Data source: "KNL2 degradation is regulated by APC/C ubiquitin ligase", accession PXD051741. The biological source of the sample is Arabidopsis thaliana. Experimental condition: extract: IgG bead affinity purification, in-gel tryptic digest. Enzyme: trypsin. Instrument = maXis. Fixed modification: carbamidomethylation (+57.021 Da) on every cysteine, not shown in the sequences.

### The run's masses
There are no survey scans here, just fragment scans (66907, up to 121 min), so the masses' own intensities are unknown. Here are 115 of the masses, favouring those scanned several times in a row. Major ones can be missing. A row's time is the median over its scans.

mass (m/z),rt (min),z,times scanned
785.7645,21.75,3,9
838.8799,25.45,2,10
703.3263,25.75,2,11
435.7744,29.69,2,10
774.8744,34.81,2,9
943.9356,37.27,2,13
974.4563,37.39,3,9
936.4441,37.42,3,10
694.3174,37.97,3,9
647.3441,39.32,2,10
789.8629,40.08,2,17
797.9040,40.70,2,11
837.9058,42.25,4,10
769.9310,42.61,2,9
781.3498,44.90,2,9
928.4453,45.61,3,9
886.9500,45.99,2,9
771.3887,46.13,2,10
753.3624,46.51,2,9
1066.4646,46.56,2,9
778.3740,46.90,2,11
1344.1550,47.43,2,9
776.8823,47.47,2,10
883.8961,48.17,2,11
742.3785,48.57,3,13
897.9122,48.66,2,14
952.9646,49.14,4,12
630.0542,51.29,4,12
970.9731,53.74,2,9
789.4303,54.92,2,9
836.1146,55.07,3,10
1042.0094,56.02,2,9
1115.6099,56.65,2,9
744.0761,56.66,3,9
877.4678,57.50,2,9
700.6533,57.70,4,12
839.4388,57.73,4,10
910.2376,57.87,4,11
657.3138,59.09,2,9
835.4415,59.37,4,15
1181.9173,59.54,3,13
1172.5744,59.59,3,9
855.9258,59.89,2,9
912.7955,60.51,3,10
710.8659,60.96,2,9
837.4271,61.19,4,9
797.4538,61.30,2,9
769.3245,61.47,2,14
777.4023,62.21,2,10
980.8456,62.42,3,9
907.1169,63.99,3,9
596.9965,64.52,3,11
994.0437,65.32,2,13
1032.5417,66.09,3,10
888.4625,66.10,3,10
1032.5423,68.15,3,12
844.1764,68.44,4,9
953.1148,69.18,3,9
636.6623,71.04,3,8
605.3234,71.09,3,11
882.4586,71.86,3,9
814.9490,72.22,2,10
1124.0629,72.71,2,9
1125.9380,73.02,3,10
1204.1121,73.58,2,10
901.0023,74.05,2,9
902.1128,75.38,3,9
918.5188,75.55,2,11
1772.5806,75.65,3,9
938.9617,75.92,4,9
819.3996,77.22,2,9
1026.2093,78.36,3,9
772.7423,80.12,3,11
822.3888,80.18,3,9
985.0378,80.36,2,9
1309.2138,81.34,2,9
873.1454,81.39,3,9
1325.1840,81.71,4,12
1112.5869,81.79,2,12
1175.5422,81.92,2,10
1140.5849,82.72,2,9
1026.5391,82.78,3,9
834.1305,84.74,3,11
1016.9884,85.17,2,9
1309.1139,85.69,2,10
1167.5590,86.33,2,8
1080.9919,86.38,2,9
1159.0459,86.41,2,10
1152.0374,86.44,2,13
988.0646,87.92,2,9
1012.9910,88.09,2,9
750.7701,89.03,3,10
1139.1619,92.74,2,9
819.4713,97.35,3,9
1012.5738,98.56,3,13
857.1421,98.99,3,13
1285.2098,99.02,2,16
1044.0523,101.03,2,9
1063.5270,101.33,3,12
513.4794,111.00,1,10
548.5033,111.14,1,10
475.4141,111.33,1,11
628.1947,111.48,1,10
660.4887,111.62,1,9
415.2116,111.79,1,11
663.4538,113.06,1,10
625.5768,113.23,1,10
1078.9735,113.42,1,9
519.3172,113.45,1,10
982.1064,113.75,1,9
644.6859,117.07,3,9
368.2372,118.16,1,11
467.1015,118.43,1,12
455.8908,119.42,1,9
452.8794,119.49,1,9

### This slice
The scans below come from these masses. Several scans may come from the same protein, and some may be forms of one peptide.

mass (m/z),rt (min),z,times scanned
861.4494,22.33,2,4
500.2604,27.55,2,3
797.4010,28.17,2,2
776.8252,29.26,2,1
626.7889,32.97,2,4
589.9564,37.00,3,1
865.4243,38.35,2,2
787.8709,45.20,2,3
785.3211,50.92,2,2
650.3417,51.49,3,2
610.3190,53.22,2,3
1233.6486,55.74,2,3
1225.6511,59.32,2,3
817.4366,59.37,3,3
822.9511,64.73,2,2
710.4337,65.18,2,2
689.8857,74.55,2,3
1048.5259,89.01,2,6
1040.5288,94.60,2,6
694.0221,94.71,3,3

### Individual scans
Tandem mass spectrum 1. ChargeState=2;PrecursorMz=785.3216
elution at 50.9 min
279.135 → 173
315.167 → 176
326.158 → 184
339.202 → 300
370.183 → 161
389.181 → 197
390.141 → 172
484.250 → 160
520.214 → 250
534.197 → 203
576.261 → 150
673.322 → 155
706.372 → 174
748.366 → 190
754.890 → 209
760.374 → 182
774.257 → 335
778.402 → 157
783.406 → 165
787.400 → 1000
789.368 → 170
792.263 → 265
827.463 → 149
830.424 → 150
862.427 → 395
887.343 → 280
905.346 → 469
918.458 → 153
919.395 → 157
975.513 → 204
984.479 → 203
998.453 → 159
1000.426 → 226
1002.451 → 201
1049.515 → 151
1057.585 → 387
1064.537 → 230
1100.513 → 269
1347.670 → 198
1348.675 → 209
What each peak is: none
Candidate: none found

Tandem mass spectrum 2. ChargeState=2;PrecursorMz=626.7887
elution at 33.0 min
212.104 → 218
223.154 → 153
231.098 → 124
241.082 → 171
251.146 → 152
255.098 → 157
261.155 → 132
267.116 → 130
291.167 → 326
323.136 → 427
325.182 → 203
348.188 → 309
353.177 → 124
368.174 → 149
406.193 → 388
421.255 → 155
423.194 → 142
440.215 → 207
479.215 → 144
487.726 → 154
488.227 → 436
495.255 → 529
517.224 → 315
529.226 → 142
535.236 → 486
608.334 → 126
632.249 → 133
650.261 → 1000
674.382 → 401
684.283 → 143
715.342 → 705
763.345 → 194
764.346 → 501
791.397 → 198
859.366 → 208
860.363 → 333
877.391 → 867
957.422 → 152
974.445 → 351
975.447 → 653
What each peak is:
| m/z | ion |
|---|---|
| 261.155 | y3 +GGK |
| 348.188 | y4 +S |
| 495.255 | y5 +F |
| 608.334 | y6 +L |
| 241.082 | b2-H2O |
| 231.098 | a2 |
Candidate: EEEEQLFSGGK
Probability correct: 90%

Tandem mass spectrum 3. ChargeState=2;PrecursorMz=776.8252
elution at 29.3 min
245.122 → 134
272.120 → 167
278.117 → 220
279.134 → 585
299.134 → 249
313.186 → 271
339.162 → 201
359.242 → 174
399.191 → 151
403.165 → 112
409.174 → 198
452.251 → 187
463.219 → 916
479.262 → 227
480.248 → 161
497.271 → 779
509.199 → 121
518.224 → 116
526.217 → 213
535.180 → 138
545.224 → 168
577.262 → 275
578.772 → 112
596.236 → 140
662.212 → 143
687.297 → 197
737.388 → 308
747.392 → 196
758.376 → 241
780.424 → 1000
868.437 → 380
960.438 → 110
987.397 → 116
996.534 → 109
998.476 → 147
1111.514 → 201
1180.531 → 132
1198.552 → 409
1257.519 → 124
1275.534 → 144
What each peak is:
| m/z | ion |
|---|---|
| 278.117 | y2 +MQ |
| 545.224 | b5 |
| 1275.534 | b12 |
| 987.397 | b9-NH3 |
| 1257.519 | b12-H2O |
Candidate: EGETQTQTEAEAMQ
Probability correct: 55%

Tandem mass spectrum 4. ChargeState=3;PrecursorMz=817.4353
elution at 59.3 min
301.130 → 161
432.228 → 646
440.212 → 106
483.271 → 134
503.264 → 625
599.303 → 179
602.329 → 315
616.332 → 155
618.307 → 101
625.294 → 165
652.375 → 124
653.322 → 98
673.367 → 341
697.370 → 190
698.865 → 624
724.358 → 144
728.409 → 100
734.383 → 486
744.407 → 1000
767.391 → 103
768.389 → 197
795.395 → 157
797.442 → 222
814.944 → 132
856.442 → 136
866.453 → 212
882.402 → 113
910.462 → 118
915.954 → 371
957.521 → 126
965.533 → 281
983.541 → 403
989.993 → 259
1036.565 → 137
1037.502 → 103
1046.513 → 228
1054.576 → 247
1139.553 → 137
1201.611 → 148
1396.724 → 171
What each peak is:
| m/z | ion |
|---|---|
| 432.228 | y4 |
| 503.264 | y5 +A |
| 602.329 | y6 +V |
| 673.367 | y7 +A |
| 744.407 | y8 +A |
| 957.521 | y10 +NV |
| 1396.724 | y15 |
| 698.865 | y15^2 |
| 734.383 | y16^2 +A |
| 797.442 | b8 |
| 983.541 | b10 +SV |
| 1054.576 | b11 +A |
| 866.453 | b9-H2O |
| 965.533 | b10-H2O |
| 1036.565 | b11-H2O |
| 440.212 | internal-PVGGE |
Candidate: VVDPSSIVSVAPVGGENVAAVAPGMK
Probability correct: 90%

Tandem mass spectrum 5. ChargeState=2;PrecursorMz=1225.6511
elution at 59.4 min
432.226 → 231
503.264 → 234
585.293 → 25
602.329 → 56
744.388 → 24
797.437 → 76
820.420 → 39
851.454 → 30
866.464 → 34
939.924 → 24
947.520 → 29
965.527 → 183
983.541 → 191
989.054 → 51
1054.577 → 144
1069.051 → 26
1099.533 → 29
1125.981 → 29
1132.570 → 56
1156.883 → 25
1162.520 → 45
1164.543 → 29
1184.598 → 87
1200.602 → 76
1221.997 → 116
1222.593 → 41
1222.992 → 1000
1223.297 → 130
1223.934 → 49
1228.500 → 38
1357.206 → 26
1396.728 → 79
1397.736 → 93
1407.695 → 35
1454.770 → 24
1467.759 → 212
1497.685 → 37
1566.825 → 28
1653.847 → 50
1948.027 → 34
Same neutral mass as scan 4, in a different charge state and at about the same time. Shared peaks include that scan's b8, b10, b11, y4, y5, y6 and y15.
What each peak is:
| m/z | ion |
|---|---|
| 432.226 | y4 |
| 503.264 | y5 +A |
| 602.329 | y6 +V |
| 1200.602 | y13 |
| 1396.728 | y15 +PV |
| 1467.759 | y16 +A |
| 1566.825 | y17 +V |
| 1653.847 | y18 +S |
| 585.293 | b6 |
| 797.437 | b8 +IV |
| 983.541 | b10 +SV |
| 1054.577 | b11 +A |
| 1948.027 | b21 |
| 866.464 | b9-H2O |
| 965.527 | b10-H2O |
| 1397.736 | y15 13C |
Candidate: VVDPSSIVSVAPVGGENVAAVAPGMK
Probability correct: 90%

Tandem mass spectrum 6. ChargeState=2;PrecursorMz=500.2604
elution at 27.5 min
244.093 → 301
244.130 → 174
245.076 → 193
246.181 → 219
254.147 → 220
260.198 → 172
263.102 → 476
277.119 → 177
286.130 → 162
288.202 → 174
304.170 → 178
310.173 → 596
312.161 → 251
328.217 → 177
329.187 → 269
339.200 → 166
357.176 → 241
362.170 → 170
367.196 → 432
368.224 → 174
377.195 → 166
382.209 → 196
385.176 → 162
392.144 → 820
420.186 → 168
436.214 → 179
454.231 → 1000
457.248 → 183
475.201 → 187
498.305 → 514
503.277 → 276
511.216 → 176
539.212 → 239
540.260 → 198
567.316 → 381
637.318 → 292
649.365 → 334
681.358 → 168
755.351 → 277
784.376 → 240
What each peak is:
| m/z | ion |
|---|---|
| 246.181 | y2 +VK |
| 637.318 | y5 +DEF |
| 784.376 | y6 +F |
Candidate: SKFDEFVK
Probability correct: 55%

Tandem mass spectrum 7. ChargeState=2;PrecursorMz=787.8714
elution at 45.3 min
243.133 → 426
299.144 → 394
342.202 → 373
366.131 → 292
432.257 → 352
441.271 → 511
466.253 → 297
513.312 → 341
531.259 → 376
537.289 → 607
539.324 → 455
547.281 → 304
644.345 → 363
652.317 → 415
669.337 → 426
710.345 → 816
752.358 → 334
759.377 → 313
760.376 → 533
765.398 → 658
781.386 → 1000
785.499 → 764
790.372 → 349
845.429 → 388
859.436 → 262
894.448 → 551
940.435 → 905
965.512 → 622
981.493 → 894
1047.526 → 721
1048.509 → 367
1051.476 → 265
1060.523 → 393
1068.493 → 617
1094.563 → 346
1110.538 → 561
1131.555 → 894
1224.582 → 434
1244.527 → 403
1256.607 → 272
What each peak is:
| m/z | ion |
|---|---|
| 432.257 | y4 |
| 547.281 | y5 +D |
| 710.345 | y6 +Y |
| 781.386 | y7 +A |
| 981.493 | y9 +SL |
| 1110.538 | y10 +E |
Candidate: SETFESLAYDGTVR
Probability correct: 90%

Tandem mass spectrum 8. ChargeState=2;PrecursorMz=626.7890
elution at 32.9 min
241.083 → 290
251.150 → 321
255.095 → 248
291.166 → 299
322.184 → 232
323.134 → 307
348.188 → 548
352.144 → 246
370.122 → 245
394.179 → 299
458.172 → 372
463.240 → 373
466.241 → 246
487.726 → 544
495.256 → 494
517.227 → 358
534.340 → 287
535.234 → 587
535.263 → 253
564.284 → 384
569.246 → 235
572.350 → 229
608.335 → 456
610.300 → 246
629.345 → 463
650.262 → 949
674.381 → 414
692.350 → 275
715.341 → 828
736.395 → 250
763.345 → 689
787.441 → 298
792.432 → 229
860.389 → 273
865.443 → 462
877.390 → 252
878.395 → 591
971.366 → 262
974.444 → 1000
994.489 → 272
The same precursor as scan 2 and at about the same time. The peaks in common include that scan's y4, y5 and y6.
What each peak is:
| m/z | ion |
|---|---|
| 348.188 | y4 |
| 495.256 | y5 +F |
| 608.335 | y6 +L |
| 736.395 | y7 +Q |
| 865.443 | y8 +E |
| 994.489 | y9 +E |
| 241.083 | b2-H2O |
| 370.122 | b3-H2O |
Candidate: EEEEQLFSGGK
Probability correct: 99%

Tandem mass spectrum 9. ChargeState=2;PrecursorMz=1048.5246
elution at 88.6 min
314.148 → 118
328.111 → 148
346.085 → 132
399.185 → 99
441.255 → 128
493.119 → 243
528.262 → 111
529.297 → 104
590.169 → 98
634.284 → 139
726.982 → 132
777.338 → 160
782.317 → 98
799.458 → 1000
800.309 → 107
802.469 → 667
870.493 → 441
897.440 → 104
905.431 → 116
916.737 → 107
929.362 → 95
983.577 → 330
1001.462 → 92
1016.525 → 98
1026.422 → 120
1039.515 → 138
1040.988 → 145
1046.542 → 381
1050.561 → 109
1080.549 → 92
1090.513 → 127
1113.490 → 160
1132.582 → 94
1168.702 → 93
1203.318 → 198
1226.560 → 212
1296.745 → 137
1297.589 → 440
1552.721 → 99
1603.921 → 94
What each peak is:
| m/z | ion |
|---|---|
| 799.458 | y7 |
| 870.493 | y8 +A |
| 983.577 | y9 +L |
| 1296.745 | y12 +EAI |
| 1603.921 | y15 +PPI |
| 802.469 | y15^2 |
| 346.085 | b3 +DDD |
| 493.119 | b4 +M[Oxidation] |
| 590.169 | b5 +P |
| 800.309 | b7 +PI |
| 929.362 | b8 +E |
| 1113.490 | b10 +AI |
| 1226.560 | b11 +L |
| 1297.589 | b12 +A |
| 782.317 | b7-H2O |
| 1016.525 | prec-CH4SO^2 |
| 1039.515 | prec-H2O^2 |
Candidate: DDDM[Oxidation]PPIEAILAPLEAELK
Probability correct: 90%

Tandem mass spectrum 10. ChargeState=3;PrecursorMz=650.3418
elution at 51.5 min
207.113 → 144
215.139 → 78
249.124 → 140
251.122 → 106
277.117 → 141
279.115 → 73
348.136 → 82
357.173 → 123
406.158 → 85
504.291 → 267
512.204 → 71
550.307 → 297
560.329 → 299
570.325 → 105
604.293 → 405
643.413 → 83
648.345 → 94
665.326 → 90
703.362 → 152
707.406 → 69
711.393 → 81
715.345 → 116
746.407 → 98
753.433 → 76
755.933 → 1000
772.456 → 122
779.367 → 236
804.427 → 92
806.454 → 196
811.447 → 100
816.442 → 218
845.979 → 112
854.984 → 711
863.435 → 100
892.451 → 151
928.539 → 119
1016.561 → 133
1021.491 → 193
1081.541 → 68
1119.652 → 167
What each peak is:
| m/z | ion |
|---|---|
| 753.433 | y6 |
| 1119.652 | y10 |
| 560.329 | y10^2 |
| 512.204 | b6-NH3 |
Candidate: AAGTNNDSVPGVLHDLLQK
Probability correct: 60%

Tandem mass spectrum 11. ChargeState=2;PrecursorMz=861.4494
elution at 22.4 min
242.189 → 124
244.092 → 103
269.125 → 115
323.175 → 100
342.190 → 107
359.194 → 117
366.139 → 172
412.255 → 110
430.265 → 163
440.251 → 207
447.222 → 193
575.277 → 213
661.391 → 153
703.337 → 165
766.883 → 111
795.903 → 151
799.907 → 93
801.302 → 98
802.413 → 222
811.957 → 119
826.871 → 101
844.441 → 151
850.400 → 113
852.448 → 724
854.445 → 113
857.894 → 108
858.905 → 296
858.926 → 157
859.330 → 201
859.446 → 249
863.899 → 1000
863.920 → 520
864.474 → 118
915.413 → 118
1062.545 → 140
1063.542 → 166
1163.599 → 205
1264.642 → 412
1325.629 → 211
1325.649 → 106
What each peak is:
| m/z | ion |
|---|---|
| 661.391 | y6 |
| 1062.545 | y10 |
| 1163.599 | y11 +T |
| 1264.642 | y12 +T |
| 359.194 | b4 |
| 795.903 | y16-H2O^2 |
| 440.251 | b5-H2O |
| 852.448 | prec-H2O^2 |
| 1063.542 | y10 13C |
Candidate: IGTSVTTGTQDSGELKK
Probability correct: 90%

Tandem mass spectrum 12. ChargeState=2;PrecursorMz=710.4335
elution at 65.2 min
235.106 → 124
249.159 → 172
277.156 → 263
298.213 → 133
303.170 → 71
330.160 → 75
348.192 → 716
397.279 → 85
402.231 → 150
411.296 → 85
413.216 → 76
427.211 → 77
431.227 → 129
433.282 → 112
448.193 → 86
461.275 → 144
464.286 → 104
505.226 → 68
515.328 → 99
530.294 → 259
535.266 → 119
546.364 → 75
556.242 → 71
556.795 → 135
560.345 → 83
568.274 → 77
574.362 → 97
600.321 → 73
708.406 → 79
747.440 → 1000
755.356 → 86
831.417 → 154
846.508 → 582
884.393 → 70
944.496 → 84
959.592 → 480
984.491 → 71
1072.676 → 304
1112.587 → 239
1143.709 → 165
What each peak is:
| m/z | ion |
|---|---|
| 464.286 | y4 |
| 747.440 | y7 +PSV |
| 846.508 | y8 +V |
| 959.592 | y9 +L |
| 1072.676 | y10 +L |
| 1143.709 | y11 +A |
| 277.156 | b2 +LY |
| 348.192 | b3 +A |
| 461.275 | b4 +L |
| 574.362 | b5 +L |
| 249.159 | a2 |
| 433.282 | a4 |
| 546.364 | a5 |
| 235.106 | internal-YA |
| 298.213 | internal-ALL |
| 397.279 | internal-ALLV |
| 431.227 | internal-PSVF |
| 530.294 | internal-PSVFV |
Candidate: LYALLVPSVFVAK
Probability correct: 99%

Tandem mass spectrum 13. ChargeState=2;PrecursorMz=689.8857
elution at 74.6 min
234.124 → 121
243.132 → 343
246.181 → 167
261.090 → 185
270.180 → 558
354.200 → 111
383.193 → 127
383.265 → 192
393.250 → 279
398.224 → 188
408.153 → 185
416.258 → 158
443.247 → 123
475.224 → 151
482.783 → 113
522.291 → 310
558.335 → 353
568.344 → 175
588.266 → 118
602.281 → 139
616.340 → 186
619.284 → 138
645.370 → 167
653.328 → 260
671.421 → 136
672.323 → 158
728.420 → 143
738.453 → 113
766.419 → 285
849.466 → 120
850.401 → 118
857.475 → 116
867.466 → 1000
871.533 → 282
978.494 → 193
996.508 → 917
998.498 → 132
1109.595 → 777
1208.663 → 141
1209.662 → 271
What each peak is:
| m/z | ion |
|---|---|
| 246.181 | y2 +VK |
| 393.250 | y3 +F |
| 522.291 | y4 +E |
| 653.328 | y5 +M |
| 766.419 | y6 +L |
| 867.466 | y7 +T |
| 996.508 | y8 +E |
| 1109.595 | y9 +L |
| 1208.663 | y10 +V |
| 270.180 | b3 +GIV |
| 383.265 | b4 +L |
| 857.475 | b8 |
| 849.466 | y7-H2O |
| 978.494 | y8-H2O |
| 243.132 | internal-LE |
| 261.090 | internal-ME |
| 443.247 | internal-VLET |
| 475.224 | internal-ETLM |
Candidate: GIVLETLMEFVK
Probability correct: 99%

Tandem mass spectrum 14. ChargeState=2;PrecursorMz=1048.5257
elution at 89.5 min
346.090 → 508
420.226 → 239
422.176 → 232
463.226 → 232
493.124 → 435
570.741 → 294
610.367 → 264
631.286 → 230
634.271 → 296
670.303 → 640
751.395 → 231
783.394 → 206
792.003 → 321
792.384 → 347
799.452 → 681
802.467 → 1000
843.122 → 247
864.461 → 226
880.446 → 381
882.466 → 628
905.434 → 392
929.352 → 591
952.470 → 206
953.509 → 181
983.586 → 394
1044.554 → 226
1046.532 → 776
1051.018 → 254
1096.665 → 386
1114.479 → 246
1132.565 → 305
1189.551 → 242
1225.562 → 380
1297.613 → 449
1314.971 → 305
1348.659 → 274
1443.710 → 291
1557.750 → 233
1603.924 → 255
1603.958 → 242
The same precursor as scan 9. Shared peaks include that scan's b3, b4, b8, b12, y7, y9, y15 and y15^2.
What each peak is:
| m/z | ion |
|---|---|
| 799.452 | y7 |
| 983.586 | y9 +LA |
| 1096.665 | y10 +I |
| 1603.924 | y15 |
| 802.467 | y15^2 |
| 346.090 | b3 +DDD |
| 493.124 | b4 +M[Oxidation] |
| 929.352 | b8 |
| 1297.613 | b12 |
Candidate: DDDM[Oxidation]PPIEAILAPLEAELK
Probability correct: 90%

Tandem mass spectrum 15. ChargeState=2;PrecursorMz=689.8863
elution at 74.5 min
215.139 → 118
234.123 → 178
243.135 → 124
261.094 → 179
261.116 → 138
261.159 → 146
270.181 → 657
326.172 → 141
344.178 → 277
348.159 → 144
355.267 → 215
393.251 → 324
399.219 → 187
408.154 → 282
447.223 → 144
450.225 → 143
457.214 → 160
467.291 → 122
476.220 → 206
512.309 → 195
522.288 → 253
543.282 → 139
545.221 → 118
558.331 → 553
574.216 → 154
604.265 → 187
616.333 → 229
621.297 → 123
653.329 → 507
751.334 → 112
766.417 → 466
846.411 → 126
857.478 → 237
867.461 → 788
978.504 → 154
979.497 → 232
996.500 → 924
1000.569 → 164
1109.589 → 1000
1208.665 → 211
Same precursor as scan 13 and at about the same time. Recurring here: scan 13's y3, y4, y5, y6, y7, y8, y9 and y10.
What each peak is:
| m/z | ion |
|---|---|
| 393.251 | y3 +FVK |
| 522.288 | y4 +E |
| 653.329 | y5 +M |
| 766.417 | y6 +L |
| 867.461 | y7 +T |
| 996.500 | y8 +E |
| 1109.589 | y9 +L |
| 1208.665 | y10 +V |
| 270.181 | b3 +GIV |
| 512.309 | b5 +LE |
| 857.478 | b8 +TLM |
| 978.504 | y8-H2O |
| 979.497 | y8-NH3 |
| 215.139 | internal-TL |
| 243.135 | internal-LE |
Candidate: GIVLETLMEFVK
Probability correct: 99%

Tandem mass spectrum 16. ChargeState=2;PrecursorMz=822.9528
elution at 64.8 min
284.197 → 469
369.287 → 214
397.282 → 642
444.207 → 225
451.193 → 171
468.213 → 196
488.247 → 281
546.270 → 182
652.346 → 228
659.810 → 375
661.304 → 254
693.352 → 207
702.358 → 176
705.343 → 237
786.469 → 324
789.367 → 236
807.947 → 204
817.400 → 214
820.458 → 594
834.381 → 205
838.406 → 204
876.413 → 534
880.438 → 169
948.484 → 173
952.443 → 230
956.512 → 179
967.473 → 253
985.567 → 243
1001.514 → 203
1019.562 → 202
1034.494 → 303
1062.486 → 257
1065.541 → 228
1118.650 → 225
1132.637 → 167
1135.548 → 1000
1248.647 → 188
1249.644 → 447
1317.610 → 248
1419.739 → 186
What each peak is:
| m/z | ion |
|---|---|
| 705.343 | y6 |
| 834.381 | y7 +E |
| 1034.494 | y9 +SL |
| 1135.548 | y10 +T |
| 1248.647 | y11 +I |
| 284.197 | b3 +ILG |
| 397.282 | b4 +L |
| 369.287 | a4 |
| 444.207 | internal-LESN |
Candidate: ILGLITSLESNLEDK
Probability correct: 45%
Runners-up: LLGLITSLESNLEDK - 45%
The I/L forms fit the peaks equally well.

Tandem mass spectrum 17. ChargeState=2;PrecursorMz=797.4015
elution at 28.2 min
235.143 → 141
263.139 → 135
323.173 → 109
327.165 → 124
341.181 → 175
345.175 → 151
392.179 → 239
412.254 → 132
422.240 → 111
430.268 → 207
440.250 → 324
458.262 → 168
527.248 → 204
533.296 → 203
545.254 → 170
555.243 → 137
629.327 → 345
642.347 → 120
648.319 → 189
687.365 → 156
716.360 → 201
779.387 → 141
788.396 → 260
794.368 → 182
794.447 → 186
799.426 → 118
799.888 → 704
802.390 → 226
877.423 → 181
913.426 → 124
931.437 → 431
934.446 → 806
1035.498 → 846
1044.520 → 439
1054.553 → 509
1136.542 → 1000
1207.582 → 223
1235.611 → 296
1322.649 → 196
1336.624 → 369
Compared with scan 11, this peptide measures about 128.10 Da lighter. Shifted by that mass: scan 11's y6 to 533.296 (y5 here), y10 to 934.446 (y9 here), y11 to 1035.498 (y10 here), y12 to 1136.542 (y11 here).
What each peak is:
| m/z | ion |
|---|---|
| 533.296 | y5 |
| 648.319 | y6 +D |
| 877.423 | y8 +TQ |
| 934.446 | y9 +G |
| 1035.498 | y10 +T |
| 1136.542 | y11 +T |
| 1235.611 | y12 +V |
| 1322.649 | y13 +S |
| 458.262 | b5 |
| 341.181 | b4-H2O |
| 440.250 | b5-H2O |
| 642.347 | b7-H2O |
| 430.268 | a5 |
| 788.396 | prec-H2O^2 |
| 345.175 | internal-GTSV |
Candidate: IGTSVTTGTQDSGELK
Probability correct: 99%

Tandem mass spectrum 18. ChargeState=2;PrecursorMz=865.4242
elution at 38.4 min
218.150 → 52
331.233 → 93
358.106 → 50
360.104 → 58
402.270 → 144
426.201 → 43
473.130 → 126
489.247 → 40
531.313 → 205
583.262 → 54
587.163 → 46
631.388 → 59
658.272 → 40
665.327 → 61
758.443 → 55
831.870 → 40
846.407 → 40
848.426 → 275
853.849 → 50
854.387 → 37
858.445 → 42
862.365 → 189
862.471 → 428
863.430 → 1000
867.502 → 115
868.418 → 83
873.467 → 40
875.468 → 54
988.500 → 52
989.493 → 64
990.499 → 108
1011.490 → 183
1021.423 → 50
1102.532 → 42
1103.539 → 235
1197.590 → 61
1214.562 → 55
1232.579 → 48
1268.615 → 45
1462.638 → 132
What each peak is:
| m/z | ion |
|---|---|
| 848.426 | y8 |
| 1011.490 | y9 +Y |
| 1197.590 | y11 +SV |
| 1268.615 | y12 +A |
Candidate: SVSSTASVYPYVAN[Deamidated]GAR
Probability correct: 75%

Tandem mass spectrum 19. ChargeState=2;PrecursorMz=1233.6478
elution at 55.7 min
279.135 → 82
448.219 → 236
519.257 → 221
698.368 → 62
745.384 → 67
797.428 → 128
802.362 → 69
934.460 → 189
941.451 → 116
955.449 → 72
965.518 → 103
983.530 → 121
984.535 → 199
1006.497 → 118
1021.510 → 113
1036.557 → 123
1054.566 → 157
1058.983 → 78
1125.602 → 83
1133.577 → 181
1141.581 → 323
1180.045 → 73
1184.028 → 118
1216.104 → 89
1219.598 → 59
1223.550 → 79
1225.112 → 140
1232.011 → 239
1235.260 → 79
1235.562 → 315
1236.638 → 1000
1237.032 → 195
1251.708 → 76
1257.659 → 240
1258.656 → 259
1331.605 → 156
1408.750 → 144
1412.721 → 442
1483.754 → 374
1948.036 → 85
Relative to scan 5, this peptide measures about 15.99 Da heavier. The peaks in common include scan 5's b8, b10, b11 and b21. Moved by the same mass: scan 5's y4 to 448.219, y5 to 519.257, y15 to 1412.721, y16 to 1483.754.
What each peak is:
| m/z | ion |
|---|---|
| 448.219 | y4 |
| 519.257 | y5 +A |
| 1412.721 | y15 |
| 1483.754 | y16 +A |
| 698.368 | b7 |
| 797.428 | b8 +V |
| 983.530 | b10 +SV |
| 1054.566 | b11 +A |
| 1948.036 | b21 |
| 1141.581 | y12-H2O |
| 965.518 | b10-H2O |
| 1036.557 | b11-H2O |
| 1225.112 | prec-NH3^2 |
Candidate: VVDPSSIVSVAPVGGENVAAVAPGM[Oxidation]K
Probability correct: 60%

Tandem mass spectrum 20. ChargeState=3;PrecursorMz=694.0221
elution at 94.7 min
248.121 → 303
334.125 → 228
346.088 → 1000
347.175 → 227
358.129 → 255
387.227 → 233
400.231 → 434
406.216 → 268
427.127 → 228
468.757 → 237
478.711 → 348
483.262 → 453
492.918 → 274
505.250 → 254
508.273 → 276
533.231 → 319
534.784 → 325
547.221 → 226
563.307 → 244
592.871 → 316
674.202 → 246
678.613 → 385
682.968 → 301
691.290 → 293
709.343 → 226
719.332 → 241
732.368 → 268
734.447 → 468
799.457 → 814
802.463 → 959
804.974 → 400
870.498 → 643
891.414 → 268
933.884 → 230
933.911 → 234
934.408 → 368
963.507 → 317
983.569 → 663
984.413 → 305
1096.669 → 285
Compared with scan 9, this peptide measures about 15.99 Da lighter. The peaks in common include that scan's b3, y7, y8, y9 and y15^2.
What each peak is:
| m/z | ion |
|---|---|
| 799.457 | y7 |
| 400.231 | y7^2 |
| 870.498 | y8 +A |
| 983.569 | y9 +L |
| 1096.669 | y10 +I |
| 802.463 | y15^2 |
| 346.088 | b3 +DDD |
| 984.413 | b9 |
| 508.273 | internal-PPIEA |
Candidate: DDDMPPIEAILAPLEAELK
Probability correct: 90%

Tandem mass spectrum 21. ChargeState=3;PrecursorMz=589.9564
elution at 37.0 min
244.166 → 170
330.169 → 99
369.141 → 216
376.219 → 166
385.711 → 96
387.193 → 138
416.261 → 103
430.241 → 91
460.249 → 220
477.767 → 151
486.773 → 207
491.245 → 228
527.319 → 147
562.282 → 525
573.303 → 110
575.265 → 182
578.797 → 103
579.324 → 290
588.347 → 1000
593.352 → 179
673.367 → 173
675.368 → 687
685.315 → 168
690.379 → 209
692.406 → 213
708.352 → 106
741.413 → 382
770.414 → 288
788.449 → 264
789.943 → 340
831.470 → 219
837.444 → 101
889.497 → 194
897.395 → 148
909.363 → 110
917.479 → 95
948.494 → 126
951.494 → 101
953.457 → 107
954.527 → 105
What each peak is:
| m/z | ion |
|---|---|
| 244.166 | y2 +PK |
| 575.265 | y5 +ESD |
| 527.319 | b5 |
| 690.379 | b6 +Y |
| 837.444 | b7 +F |
| 951.494 | b8 +N |
| 685.315 | y6-H2O |
Candidate: KLGIDYFNNQESDPK
Probability correct: 90%

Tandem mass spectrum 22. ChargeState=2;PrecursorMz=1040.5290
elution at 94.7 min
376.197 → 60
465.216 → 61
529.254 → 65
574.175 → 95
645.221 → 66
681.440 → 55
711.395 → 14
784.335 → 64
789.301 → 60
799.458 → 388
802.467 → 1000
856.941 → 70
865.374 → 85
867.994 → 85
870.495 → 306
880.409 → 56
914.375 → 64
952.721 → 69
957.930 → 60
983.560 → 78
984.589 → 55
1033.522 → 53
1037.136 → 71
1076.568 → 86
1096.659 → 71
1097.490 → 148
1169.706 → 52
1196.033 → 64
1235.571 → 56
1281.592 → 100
The same neutral mass as scan 20, in a different charge state and at about the same time. The peaks in common include that scan's y7, y8, y9, y10 and y15^2.
What each peak is:
| m/z | ion |
|---|---|
| 799.458 | y7 |
| 870.495 | y8 +A |
| 983.560 | y9 +L |
| 1096.659 | y10 +I |
| 802.467 | y15^2 |
| 867.994 | y16^2 +M |
| 574.175 | b5 |
| 1097.490 | b10 |
| 1281.592 | b12 +LA |
Candidate: DDDMPPIEAILAPLEAELK
Probability correct: 90%

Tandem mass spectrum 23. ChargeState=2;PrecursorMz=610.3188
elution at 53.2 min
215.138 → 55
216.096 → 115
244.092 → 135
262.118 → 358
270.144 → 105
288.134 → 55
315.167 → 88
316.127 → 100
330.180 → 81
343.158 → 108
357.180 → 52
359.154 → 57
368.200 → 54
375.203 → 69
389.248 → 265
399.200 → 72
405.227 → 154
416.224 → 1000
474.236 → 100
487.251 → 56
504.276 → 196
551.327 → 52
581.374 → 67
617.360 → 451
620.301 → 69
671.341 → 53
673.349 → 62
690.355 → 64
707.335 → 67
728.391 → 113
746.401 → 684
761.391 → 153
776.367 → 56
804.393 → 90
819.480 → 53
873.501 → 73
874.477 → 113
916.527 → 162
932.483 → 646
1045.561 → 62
What each peak is:
| m/z | ion |
|---|---|
| 389.248 | y3 +TLR |
| 504.276 | y4 +D |
| 617.360 | y5 +I |
| 746.401 | y6 +E |
| 932.483 | y7 +W |
| 1045.561 | y8 +L |
| 474.236 | b4 |
| 487.251 | y4-NH3 |
| 728.391 | y6-H2O |
| 270.144 | b3-H2O |
| 215.138 | internal-TL |
| 288.134 | internal-WE-CO |
| 316.127 | internal-WE |
Candidate: SSLWEIDTLR
Probability correct: 99%

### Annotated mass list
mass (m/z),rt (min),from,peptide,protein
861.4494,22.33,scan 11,IGTSVTTGTQDSGELKK,H15 domain-containing protein (A0A5S9XER3)
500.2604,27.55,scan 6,SKFDEFVK (uncertain),"CCAAT-binding factor domain-containing protein (A0A5S9WZ01), if the peptide is right"
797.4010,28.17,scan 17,IGTSVTTGTQDSGELK,H15 domain-containing protein (A0A5S9XER3)
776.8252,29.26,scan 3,EGETQTQTEAEAMQ (uncertain),"H15 domain-containing protein (A0A5S9XER3), if the peptide is right"
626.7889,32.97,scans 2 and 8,EEEEQLFSGGK,hypothetical protein (A0A178UC79)
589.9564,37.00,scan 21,KLGIDYFNNQESDPK,CCAAT-binding factor domain-containing protein (A0A5S9WZ01)
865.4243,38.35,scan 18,SVSSTASVYPYVAN[Deamidated]GAR (uncertain),"H15 domain-containing protein (A0A5S9XER3), if the peptide is right"
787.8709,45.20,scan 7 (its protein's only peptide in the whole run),SETFESLAYDGTVR,"Cytosolic IMP-GMP specific 5-nucleotidase, putative (Q8RWN4) (rests on one peptide)"
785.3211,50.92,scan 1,no label,-
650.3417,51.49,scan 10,AAGTNNDSVPGVLHDLLQK (uncertain),"MAP70.3, if the peptide is right"
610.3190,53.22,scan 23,SSLWEIDTLR,CCAAT-binding factor domain-containing protein (A0A5S9WZ01)
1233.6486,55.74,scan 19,VVDPSSIVSVAPVGGENVAAVAPGM[Oxidation]K (uncertain),"H15 domain-containing protein (A0A5S9XER3), if the peptide is right"
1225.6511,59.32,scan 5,VVDPSSIVSVAPVGGENVAAVAPGMK,H15 domain-containing protein (A0A5S9XER3)
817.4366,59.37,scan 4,VVDPSSIVSVAPVGGENVAAVAPGMK,H15 domain-containing protein (A0A5S9XER3)
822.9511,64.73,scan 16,ILGLITSLESNLEDK (I or L uncertain),EXO70F1
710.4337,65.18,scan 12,LYALLVPSVFVAK,CCAAT-binding factor domain-containing protein (A0A5S9WZ01)
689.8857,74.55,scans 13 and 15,GIVLETLMEFVK,CCAAT-binding factor domain-containing protein (A0A5S9WZ01)
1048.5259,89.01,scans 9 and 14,DDDM[Oxidation]PPIEAILAPLEAELK,MAP70.3 (or a close relative)
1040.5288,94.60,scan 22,DDDMPPIEAILAPLEAELK,MAP70.3 (or a close relative)
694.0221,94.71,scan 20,DDDMPPIEAILAPLEAELK,MAP70.3 (or a close relative)

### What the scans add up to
- Scans 4, 5, 11 and 17: 3 peptides of H15 domain-containing protein (C24_LOCUS13037, A0A5S9XER3). These scans cover residues 306-331 and 365-381 of its 480 residues. Scans 3, 18 and 19 may belong here too.
- Scans 12, 13, 15, 21 and 23: 4 peptides of CCAAT-binding factor domain-containing protein (C24_LOCUS7924, A0A5S9WZ01). These scans cover residues 120-131, 360-372, 464-478 and 485-494 of its 578 residues. Scan 6 may belong here too.